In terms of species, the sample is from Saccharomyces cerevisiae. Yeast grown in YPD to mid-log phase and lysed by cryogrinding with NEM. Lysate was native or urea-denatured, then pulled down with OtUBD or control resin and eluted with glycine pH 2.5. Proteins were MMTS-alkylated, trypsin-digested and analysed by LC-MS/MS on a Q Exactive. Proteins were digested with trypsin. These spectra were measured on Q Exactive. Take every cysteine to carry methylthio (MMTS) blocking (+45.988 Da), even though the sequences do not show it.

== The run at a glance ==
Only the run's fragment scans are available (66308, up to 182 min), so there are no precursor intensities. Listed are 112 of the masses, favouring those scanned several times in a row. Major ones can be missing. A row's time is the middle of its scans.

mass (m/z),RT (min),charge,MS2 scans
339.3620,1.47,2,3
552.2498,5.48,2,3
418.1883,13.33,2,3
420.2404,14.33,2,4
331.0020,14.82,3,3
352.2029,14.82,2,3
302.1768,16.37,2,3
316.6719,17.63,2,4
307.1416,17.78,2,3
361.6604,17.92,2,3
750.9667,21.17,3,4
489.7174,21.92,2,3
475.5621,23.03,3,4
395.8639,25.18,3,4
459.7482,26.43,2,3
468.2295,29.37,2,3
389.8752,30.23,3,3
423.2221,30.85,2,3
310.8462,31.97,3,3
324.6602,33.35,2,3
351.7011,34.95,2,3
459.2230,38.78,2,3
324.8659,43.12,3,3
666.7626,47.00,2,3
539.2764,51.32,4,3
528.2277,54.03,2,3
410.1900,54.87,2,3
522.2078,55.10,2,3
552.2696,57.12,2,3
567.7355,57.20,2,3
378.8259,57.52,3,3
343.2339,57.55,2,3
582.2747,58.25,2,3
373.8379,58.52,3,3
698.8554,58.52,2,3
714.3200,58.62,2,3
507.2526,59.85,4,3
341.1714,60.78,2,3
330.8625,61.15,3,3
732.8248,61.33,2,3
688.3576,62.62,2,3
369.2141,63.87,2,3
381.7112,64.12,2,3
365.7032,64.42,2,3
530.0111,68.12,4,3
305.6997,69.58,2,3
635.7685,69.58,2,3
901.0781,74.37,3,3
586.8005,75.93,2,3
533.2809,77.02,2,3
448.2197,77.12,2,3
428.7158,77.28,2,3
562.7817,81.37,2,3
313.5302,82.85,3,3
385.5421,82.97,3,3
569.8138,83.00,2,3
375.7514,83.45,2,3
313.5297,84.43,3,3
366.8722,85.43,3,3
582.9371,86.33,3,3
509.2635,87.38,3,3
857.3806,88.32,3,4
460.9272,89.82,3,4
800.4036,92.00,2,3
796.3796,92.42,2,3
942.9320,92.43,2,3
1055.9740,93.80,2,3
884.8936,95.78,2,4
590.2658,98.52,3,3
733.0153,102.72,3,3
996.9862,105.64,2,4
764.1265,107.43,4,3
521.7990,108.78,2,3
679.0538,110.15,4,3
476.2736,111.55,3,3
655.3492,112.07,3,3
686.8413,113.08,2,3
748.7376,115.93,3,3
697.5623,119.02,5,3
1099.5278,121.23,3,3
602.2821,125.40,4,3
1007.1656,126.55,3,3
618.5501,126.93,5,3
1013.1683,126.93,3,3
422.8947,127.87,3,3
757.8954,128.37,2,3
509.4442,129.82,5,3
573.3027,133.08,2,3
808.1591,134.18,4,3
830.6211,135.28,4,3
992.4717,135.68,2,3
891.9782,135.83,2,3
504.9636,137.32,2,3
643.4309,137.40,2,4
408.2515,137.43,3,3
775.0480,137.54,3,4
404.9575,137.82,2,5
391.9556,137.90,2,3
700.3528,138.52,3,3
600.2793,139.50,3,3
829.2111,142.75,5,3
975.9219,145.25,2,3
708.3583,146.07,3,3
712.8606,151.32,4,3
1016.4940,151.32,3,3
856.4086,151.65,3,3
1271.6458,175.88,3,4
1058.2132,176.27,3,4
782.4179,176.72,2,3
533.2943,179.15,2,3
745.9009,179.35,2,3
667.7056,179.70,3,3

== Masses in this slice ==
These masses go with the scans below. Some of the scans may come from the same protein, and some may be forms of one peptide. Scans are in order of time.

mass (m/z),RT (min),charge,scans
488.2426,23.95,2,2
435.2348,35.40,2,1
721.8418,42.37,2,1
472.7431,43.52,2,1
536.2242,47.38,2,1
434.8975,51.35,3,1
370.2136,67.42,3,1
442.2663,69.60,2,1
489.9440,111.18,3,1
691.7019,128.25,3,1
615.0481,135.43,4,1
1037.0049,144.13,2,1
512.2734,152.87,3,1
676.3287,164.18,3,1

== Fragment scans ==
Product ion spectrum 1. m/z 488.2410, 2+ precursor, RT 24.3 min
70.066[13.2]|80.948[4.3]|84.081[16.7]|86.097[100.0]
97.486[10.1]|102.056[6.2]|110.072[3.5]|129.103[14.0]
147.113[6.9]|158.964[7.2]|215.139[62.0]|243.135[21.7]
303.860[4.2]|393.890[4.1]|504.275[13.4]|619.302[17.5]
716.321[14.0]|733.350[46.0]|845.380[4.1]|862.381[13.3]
Plausible peptides:
#1 LENN(deam)GNSVK: 0.95
Peak identities: K-NH3 immonium (84.081), L/I immonium (86.097), E immonium (102.056), y1-H2O (129.103), y1 (147.113), a2 (215.139), b2 (243.135), y5 (504.275), y6 (619.302), y7-NH3 (716.321), y7 (733.350), y8-NH3 (845.380), y8 (862.381)

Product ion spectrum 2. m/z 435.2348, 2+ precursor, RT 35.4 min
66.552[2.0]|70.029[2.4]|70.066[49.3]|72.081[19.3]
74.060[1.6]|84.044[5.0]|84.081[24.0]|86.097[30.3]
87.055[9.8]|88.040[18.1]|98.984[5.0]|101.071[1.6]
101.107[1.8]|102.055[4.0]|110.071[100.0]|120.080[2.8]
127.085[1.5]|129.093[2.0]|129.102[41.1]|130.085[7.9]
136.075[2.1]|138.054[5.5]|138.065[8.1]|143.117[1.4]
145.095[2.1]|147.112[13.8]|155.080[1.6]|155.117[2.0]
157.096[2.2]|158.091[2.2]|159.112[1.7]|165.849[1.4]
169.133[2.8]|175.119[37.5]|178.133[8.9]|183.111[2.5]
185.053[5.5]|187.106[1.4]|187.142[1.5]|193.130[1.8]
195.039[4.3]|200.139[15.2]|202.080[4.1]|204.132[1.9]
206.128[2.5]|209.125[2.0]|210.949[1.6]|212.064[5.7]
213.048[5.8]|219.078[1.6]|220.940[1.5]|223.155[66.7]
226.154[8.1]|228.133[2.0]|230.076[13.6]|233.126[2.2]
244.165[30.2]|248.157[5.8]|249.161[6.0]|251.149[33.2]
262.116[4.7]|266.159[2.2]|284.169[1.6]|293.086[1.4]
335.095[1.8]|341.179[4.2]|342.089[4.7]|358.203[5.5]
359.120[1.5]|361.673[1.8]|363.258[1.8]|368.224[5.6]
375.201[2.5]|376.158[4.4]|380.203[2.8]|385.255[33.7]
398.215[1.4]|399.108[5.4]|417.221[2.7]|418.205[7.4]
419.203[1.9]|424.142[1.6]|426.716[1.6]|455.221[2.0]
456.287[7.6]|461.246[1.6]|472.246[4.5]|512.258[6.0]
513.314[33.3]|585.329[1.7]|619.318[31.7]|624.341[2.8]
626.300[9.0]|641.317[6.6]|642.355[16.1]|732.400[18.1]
Plausible peptides:
#1 HIFNNPK: 0.99
Peak identities: P immonium (70.066), K-NH3 immonium (84.081), L/I immonium (86.097), N immonium (87.055), K immonium (101.107), H immonium (110.071), F immonium (120.080), y1-H2O (129.102), y1-NH3 (130.085), y1 (147.112), a2 (223.155), y2-H2O (226.154), y2 (244.165), b2 (251.149), int FN (262.116), y3-NH3 (341.179), y3 (358.203), int IFN (375.201), int FNN (376.158), b3-H2O (380.203), b3 (398.215), p-NH3++ (426.716), y4-NH3 (455.221), y4 (472.246), b4 (512.258), y5 (619.318), b5 (626.300), y6 (732.400)

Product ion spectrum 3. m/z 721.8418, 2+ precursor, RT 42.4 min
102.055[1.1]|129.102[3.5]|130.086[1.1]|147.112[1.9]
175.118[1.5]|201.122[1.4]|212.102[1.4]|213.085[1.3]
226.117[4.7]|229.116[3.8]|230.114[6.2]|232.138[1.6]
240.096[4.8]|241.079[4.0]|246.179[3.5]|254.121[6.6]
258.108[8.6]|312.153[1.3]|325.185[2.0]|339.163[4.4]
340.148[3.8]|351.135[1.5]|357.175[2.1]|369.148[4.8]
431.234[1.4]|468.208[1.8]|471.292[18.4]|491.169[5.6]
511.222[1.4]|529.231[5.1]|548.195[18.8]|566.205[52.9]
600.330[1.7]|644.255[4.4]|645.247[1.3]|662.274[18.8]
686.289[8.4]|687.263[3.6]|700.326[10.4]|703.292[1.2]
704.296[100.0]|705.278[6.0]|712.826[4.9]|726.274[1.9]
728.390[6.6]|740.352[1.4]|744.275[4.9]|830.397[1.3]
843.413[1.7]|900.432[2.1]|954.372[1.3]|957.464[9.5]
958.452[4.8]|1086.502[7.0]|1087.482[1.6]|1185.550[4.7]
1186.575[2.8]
Plausible peptides:
#1 QEVEGGDGAEPQVK: 0.99
Peak identities: E immonium (102.055), y1-H2O (129.102), y1-NH3 (130.086), y1 (147.112), a2 (230.114), b2-H2O (240.096), b2-NH3 (241.079), y2 (246.179), b2 (258.108), int PQV (325.185), b3-H2O (339.163), b3-NH3 (340.148), b3 (357.175), b4-H2O (468.208), y4 (471.292), y5 (600.330), p-H2O++ (712.826), y7 (728.390), y8 (843.413), y9 (900.432), b10-H2O (954.372), y10 (957.464), y11 (1086.502)

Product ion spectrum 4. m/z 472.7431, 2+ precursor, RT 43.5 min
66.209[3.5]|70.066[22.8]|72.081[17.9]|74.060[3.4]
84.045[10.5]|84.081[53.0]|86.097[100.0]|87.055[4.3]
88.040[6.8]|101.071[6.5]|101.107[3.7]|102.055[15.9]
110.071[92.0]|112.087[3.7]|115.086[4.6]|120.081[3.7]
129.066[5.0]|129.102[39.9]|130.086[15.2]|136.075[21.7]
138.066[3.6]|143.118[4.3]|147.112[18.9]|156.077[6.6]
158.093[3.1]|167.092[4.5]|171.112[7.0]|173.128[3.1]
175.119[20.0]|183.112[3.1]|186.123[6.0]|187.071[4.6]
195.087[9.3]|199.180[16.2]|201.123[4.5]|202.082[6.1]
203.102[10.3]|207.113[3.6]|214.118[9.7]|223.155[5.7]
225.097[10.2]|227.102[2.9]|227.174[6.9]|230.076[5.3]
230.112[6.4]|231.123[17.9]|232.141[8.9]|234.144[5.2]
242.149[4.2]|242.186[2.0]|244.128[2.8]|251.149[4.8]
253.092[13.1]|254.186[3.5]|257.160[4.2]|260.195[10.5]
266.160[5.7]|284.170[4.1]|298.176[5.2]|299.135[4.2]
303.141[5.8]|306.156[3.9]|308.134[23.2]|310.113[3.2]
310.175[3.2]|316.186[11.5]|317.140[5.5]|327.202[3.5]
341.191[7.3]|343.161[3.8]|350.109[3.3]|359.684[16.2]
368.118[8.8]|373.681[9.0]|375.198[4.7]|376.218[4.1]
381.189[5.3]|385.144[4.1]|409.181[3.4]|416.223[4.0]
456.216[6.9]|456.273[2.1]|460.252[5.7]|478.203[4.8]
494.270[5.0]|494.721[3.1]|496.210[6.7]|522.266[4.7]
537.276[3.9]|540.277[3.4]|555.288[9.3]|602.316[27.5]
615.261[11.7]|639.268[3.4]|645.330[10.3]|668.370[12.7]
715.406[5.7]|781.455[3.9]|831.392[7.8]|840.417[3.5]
Plausible peptides:
#1 LGEGQIDGR: 0.85
Peak identities: E-H2O immonium (84.045), L/I immonium (86.097), D immonium (88.040), Q immonium (101.071), E immonium (102.055), R-NH3 immonium (112.087), a2 (143.118), y1-NH3 (158.093), b2 (171.112), y1 (175.119), y2 (232.141), y4 (460.252), y6 (645.330), y8 (831.392)

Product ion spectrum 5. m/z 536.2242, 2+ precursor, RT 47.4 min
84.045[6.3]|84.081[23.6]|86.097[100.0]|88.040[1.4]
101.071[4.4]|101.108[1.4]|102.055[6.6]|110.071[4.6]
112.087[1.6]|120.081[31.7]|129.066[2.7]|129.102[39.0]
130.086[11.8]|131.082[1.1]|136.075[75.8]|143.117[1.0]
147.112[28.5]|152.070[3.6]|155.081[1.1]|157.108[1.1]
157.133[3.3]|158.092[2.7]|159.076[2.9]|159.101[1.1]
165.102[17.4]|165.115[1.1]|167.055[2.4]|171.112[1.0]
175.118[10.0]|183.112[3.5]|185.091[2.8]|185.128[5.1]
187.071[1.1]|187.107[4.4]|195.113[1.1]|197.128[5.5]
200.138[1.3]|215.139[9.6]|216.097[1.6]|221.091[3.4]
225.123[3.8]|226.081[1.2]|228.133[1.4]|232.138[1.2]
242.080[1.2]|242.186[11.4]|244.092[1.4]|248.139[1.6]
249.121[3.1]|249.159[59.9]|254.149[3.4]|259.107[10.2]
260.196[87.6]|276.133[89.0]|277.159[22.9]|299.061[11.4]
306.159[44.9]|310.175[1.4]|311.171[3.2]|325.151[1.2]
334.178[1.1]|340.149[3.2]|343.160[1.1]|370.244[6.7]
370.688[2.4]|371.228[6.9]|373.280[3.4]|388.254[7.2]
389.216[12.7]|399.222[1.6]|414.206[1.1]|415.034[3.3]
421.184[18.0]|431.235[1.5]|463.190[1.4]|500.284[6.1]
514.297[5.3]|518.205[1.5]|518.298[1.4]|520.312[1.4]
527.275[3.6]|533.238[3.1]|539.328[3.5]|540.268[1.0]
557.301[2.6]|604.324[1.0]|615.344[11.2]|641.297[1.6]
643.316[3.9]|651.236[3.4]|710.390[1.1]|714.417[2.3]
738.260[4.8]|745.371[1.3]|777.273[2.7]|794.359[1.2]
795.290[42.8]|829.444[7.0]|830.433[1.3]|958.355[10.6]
Plausible peptides: unassigned

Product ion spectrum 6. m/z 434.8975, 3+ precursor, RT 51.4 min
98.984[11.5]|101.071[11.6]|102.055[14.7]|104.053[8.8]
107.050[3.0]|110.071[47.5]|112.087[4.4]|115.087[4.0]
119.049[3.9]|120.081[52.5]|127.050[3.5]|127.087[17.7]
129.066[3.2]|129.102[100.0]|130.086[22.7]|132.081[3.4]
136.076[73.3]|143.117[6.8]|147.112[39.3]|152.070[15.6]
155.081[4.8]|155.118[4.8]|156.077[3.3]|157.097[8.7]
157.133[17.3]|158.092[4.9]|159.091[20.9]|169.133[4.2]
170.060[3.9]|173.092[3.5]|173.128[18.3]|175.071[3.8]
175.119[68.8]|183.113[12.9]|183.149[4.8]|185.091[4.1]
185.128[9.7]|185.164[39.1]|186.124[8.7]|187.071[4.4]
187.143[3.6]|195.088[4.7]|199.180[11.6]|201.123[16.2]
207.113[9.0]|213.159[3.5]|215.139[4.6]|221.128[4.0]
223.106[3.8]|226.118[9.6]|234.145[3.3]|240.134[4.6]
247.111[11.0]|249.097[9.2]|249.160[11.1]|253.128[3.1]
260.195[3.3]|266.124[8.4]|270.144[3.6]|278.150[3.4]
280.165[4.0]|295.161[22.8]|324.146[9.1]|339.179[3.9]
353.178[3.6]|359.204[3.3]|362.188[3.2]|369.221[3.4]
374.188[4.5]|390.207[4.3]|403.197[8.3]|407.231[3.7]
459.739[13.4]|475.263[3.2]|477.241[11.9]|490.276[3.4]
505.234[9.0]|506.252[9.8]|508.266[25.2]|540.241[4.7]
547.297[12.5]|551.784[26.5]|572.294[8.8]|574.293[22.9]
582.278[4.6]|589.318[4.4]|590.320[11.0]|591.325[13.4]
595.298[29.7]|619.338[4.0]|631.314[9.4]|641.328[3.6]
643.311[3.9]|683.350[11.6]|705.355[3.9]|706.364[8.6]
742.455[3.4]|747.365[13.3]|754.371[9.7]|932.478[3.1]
Plausible peptides:
#1 LSSPLTDSGNRR: 0.99
Peak identities: R-NH3 immonium (112.087), y1-NH3 (158.092), a2 (173.128), y1 (175.119), b2-H2O (183.113), b2 (201.123), b3-H2O (270.144), y5++ (295.161), y9+++ (339.179), y7++ (403.197), y8++ (459.739), y9++ (508.266), y10++ (551.784), y5-NH3 (572.294), y5 (589.318), y11++ (595.298)

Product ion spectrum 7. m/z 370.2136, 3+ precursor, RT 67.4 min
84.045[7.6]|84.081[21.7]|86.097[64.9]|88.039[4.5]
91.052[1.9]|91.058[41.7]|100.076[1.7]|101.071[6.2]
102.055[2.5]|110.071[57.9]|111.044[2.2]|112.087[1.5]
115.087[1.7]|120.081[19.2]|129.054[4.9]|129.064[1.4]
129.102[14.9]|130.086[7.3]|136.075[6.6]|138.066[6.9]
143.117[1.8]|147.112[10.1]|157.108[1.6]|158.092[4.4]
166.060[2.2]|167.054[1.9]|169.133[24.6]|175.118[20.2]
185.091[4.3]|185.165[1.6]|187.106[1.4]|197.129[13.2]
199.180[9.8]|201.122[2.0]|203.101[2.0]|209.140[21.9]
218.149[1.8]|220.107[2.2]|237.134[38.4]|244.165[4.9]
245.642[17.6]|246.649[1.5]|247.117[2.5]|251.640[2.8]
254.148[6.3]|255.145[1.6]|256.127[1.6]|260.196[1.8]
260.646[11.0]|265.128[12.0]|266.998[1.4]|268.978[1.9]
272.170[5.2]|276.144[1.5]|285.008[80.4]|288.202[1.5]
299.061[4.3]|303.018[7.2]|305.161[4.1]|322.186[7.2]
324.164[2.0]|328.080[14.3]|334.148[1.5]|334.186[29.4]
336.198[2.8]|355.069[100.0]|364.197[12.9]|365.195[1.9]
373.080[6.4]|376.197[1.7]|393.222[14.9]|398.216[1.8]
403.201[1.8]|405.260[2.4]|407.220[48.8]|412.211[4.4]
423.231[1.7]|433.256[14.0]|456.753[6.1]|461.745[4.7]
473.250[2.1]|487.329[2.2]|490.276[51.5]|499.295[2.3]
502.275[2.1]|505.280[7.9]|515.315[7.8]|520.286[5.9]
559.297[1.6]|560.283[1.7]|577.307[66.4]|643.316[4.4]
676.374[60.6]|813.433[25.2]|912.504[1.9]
Plausible peptides:
#1 VPVHVSPAFR: 0.99
Peak identities: H immonium (110.071), R-NH3 immonium (112.087), F immonium (120.081), y1-H2O (157.108), y1-NH3 (158.092), a2 (169.133), y1 (175.118), int SP (185.091), int VS (187.106), b2 (197.129), int VH-CO (209.140), int VH (237.134), y4++ (245.642), int SPA (256.127), y2-NH3 (305.161), y2 (322.186), int HVS (324.164), int PVH (334.186), y3-NH3 (376.197), y3 (393.222), y7-H2O++ (398.216), a4 (405.260), y7++ (407.220), int VHVS (423.231), b4 (433.256), y8++ (456.753), y4-NH3 (473.250), y4 (490.276), y9++ (505.280), int PVHVS (520.286), y5-H2O (559.297), y5-NH3 (560.283), y5 (577.307), y6 (676.374), y7 (813.433), y8 (912.504)

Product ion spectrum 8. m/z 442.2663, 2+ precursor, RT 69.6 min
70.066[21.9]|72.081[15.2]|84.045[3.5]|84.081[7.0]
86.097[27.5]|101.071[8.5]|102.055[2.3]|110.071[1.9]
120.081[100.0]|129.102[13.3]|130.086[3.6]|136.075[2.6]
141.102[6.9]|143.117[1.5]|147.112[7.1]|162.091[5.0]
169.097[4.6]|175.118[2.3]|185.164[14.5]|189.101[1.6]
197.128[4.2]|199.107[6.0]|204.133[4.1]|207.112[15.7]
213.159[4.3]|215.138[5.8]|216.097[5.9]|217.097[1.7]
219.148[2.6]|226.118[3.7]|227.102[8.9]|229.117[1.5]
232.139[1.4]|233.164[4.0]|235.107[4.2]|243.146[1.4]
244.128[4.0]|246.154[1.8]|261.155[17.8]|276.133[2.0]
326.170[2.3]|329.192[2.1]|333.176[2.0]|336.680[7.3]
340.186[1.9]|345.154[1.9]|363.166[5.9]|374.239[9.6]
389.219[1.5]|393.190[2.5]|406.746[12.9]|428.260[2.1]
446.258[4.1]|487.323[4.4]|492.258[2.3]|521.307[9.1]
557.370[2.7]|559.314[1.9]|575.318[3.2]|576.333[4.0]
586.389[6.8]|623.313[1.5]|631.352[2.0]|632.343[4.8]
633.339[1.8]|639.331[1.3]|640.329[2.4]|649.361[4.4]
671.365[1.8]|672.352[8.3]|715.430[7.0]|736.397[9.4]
Plausible peptides:
#1 APEVLLGGK: 0.99
Peak identities: P immonium (70.066), V immonium (72.081), E-H2O immonium (84.045), K-NH3 immonium (84.081), L/I immonium (86.097), E immonium (102.055), y1-H2O (129.102), y1-NH3 (130.086), a2 (141.102), y1 (147.112), b2 (169.097), y2 (204.133), y3-H2O (243.146), y3-NH3 (244.128), y3 (261.155), int PEV (326.170), y4 (374.239), y8++ (406.746), y5 (487.323), y6 (586.389), y7 (715.430)
Likely co-fragmented peptide: FSQFLNK (2+), giving b2 (235.107), b3 (363.166), y4 (521.307), b5 (623.313), y5 (649.361), y6 (736.397)

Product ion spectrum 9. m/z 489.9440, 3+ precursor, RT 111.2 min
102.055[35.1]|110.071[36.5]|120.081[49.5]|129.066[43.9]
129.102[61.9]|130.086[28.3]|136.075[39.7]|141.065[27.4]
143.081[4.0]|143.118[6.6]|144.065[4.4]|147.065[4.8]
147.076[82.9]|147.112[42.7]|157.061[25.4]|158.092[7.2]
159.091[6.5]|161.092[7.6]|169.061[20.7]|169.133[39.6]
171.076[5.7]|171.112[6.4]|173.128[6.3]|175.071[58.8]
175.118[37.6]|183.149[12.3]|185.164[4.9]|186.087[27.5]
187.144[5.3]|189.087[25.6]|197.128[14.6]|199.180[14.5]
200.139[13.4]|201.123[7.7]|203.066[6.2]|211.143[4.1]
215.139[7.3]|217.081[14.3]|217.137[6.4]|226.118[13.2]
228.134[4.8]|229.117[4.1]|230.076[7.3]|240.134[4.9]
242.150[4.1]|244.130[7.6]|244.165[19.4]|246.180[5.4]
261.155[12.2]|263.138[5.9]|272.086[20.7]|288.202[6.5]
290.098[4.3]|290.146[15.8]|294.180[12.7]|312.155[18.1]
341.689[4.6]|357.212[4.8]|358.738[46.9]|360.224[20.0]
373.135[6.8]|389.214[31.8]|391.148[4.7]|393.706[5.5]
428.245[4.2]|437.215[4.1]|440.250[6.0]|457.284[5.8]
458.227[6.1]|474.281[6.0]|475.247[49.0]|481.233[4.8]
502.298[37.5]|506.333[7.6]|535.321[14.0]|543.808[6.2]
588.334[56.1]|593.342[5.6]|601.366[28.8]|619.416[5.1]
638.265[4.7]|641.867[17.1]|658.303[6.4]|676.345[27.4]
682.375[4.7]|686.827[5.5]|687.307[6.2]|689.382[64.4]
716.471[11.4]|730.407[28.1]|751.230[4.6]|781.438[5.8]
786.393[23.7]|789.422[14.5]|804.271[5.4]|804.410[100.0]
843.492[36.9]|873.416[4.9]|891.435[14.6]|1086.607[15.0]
Plausible peptides:
#1 ANPVDKLEVIVDR: 0.99
Peak identities: E immonium (102.055), a2 (158.092), b2-NH3 (169.061), y1 (175.118), b2 (186.087), y2 (290.146), int PVD (312.155), int DKL (357.212), y3 (389.214), int PVDK (440.250), b9-NH3++ (475.247), y4 (502.298), y9++ (543.808), y10++ (593.342), y5 (601.366), y11++ (641.867), int PVDKLE (682.375), y6 (730.407), y7 (843.492), y9 (1086.607)

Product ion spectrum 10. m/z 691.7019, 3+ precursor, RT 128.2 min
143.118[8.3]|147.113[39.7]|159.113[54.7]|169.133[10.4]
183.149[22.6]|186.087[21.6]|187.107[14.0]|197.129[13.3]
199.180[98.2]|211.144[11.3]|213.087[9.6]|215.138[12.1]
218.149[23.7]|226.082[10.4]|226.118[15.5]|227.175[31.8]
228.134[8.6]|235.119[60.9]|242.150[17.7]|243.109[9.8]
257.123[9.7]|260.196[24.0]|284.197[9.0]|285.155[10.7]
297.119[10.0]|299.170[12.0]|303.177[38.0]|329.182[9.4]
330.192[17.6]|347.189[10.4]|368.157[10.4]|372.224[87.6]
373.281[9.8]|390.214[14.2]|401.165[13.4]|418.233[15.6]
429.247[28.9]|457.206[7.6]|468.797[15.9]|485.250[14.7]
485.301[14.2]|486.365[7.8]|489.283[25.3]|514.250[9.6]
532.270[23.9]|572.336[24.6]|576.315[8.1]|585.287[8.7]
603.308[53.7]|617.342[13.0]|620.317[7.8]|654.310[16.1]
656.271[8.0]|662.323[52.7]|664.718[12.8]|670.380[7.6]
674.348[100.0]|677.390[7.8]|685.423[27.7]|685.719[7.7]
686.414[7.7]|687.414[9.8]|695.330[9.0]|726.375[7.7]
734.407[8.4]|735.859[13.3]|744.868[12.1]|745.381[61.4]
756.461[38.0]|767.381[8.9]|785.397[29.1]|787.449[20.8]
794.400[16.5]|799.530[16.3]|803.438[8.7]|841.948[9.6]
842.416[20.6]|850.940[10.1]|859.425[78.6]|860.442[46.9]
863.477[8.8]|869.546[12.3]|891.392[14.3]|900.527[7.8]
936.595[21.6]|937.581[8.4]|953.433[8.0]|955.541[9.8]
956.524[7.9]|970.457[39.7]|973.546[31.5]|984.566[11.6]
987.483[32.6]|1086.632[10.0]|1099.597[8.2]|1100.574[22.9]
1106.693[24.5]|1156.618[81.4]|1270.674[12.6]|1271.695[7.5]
Plausible peptides:
#1 SVK(glut)FVQGLLQNAAANAEAK: 0.90
Peak identities: y1 (147.113), a2 (159.113), b2 (187.107), y2 (218.149), int NAA (257.123), int GLL (284.197), int VQG (285.155), int QGL (299.170), y3-H2O (329.182), y3 (347.189), y4 (418.233), y5 (532.270), y6 (603.308), y7 (674.348), y8 (745.381), b6 (803.438), y9 (859.425), b7 (860.442), y10-NH3 (970.457), b8 (973.546), y10 (987.483), b9 (1086.632), y11 (1100.574), y13 (1270.674)

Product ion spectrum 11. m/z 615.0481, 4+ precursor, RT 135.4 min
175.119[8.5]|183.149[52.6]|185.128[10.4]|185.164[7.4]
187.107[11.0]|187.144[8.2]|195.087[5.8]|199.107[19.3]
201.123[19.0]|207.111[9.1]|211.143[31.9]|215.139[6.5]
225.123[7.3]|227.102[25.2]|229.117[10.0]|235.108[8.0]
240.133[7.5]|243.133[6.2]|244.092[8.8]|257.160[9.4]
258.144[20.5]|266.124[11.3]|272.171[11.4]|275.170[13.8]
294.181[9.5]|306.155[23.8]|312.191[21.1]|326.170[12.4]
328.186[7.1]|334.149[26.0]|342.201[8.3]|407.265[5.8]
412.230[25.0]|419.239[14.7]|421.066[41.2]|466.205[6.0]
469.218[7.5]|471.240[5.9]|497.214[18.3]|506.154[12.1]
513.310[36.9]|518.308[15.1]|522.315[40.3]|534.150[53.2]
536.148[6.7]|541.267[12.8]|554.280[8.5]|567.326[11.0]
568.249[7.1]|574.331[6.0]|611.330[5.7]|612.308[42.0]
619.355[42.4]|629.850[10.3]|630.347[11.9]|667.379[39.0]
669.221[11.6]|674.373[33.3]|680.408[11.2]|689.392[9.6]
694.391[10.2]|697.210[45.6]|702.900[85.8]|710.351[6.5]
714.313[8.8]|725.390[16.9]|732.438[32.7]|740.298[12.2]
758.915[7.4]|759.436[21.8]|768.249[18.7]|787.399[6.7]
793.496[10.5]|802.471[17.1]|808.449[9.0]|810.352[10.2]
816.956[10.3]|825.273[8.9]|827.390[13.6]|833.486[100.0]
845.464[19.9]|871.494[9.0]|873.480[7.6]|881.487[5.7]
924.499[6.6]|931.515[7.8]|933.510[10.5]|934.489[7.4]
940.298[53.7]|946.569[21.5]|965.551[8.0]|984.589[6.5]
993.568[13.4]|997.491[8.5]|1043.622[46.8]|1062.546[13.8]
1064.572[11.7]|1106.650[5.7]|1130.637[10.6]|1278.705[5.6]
Plausible peptides: no confident match

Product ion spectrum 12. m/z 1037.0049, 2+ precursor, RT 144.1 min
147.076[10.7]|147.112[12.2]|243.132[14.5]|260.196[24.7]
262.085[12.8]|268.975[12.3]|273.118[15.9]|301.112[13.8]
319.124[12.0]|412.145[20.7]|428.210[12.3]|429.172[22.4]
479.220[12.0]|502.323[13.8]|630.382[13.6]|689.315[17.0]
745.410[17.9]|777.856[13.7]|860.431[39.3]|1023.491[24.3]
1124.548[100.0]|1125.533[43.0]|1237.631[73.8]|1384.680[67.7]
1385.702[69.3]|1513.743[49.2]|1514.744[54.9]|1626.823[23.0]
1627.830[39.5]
Plausible peptides:
#1 SSGSQLEFLTYDDQLELK: 0.99
Peak identities: a2 (147.076), y1 (147.112), int LE (243.132), y2 (260.196), int GSQ (273.118), b4-H2O (301.112), b4 (319.124), b5-H2O (429.172), y4 (502.323), y5 (630.382), b7 (689.315), y6 (745.410), y7 (860.431), y8 (1023.491), y9 (1124.548), y10 (1237.631), y11 (1384.680), y12 (1513.743), y12 isotope (1514.744), y13 (1626.823), y13 isotope (1627.830)

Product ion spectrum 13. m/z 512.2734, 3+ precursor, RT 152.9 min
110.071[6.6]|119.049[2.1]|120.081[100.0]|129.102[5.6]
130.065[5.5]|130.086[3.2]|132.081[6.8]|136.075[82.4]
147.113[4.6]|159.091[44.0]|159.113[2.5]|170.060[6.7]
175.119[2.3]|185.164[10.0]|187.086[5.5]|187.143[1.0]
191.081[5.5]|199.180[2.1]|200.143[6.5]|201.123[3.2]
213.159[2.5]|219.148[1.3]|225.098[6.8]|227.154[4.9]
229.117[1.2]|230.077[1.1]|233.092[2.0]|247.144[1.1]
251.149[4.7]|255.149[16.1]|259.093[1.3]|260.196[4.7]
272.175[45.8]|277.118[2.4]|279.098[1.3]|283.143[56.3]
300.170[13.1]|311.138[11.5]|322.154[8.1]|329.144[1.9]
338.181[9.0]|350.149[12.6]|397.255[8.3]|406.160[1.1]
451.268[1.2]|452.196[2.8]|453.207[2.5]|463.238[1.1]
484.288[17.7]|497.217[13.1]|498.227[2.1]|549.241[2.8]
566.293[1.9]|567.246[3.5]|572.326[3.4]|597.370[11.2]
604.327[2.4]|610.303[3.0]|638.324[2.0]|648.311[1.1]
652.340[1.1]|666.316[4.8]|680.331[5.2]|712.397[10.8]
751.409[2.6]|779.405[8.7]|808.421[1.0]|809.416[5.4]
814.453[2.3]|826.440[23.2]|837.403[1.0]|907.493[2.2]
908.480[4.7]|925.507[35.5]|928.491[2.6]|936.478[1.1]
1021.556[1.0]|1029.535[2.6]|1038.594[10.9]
Plausible peptides:
#1 FYWIVNDLSHLK: 0.99
Peak identities: H immonium (110.071), F immonium (120.081), y1-H2O (129.102), y1-NH3 (130.086), Y immonium (136.075), y1 (147.113), W immonium (159.091), int IV-CO (185.164), int LS (201.123), int IV (213.159), int SH (225.098), int DL (229.117), int ND (230.077), int HL (251.149), y2 (260.196), int WI-CO (272.175), a2 (283.143), int WI (300.170), b2 (311.138), int YW-CO (322.154), int VND (329.144), int LSH (338.181), int YW (350.149), y3 (397.255), int LSHL (451.268), int DLSH (453.207), y4 (484.288), b3 (497.217), y5 (597.370), y10-NH3++ (604.327), b4 (610.303), y6 (712.397), y7-NH3 (809.416), y7 (826.440), y8-H2O (907.493), y8-NH3 (908.480), y8 (925.507), y9-NH3 (1021.556), y9 (1038.594)

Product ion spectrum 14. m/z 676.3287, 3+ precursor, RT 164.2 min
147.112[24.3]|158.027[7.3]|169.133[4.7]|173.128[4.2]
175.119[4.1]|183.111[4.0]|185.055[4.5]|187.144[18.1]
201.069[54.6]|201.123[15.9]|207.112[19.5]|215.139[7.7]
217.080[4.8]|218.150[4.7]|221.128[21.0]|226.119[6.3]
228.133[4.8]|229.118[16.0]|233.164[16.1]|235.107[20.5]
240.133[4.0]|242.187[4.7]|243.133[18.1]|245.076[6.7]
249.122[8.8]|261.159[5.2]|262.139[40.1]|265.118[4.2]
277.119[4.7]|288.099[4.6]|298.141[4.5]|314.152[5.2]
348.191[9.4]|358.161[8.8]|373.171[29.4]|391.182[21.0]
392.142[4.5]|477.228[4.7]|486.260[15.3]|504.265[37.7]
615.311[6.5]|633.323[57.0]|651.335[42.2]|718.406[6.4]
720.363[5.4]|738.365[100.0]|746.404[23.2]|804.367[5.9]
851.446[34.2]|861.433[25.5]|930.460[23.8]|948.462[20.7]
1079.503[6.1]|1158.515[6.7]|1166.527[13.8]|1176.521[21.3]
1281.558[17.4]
Plausible peptides: unknown

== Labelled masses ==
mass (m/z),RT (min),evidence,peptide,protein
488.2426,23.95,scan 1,LENN(deam)GNSVK,RSC8
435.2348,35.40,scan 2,HIFNNPK,RPS11A
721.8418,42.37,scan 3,QEVEGGDGAEPQVK,RSC8
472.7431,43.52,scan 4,LGEGQIDGR,PIB2
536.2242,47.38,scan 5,unknown,-
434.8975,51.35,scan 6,LSSPLTDSGNRR,TRM2
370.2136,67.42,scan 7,VPVHVSPAFR,RPS11A
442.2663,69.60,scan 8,APEVLLGGK,CDC28
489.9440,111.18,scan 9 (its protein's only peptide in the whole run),ANPVDKLEVIVDR,DEP1 (rests on one peptide)
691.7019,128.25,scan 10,SVK(glut)FVQGLLQNAAANAEAK,RPL17A (or a close relative)
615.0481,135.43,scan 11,unknown,-
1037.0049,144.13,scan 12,SSGSQLEFLTYDDQLELK,TRM2
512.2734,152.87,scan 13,FYWIVNDLSHLK,FRE1
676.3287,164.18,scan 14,unknown,-

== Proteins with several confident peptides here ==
- Scans 1 and 3: 2 peptides of Chromatin structure-remodeling complex protein RSC8 (RSC8, P43609). These scans cover residues 208-221 and 304-312 of its 557 residues.
- Scans 2 and 7: 2 peptides of Small ribosomal subunit protein uS17A (RPS11A, P0CX47). These scans cover residues 18-24 and 107-116 of its 156 residues.
- Scans 6 and 12: 2 peptides of tRNA (uracil(54)-C(5))-methyltransferase (TRM2, P33753). These scans cover residues 91-102 and 249-266 of its 639 residues.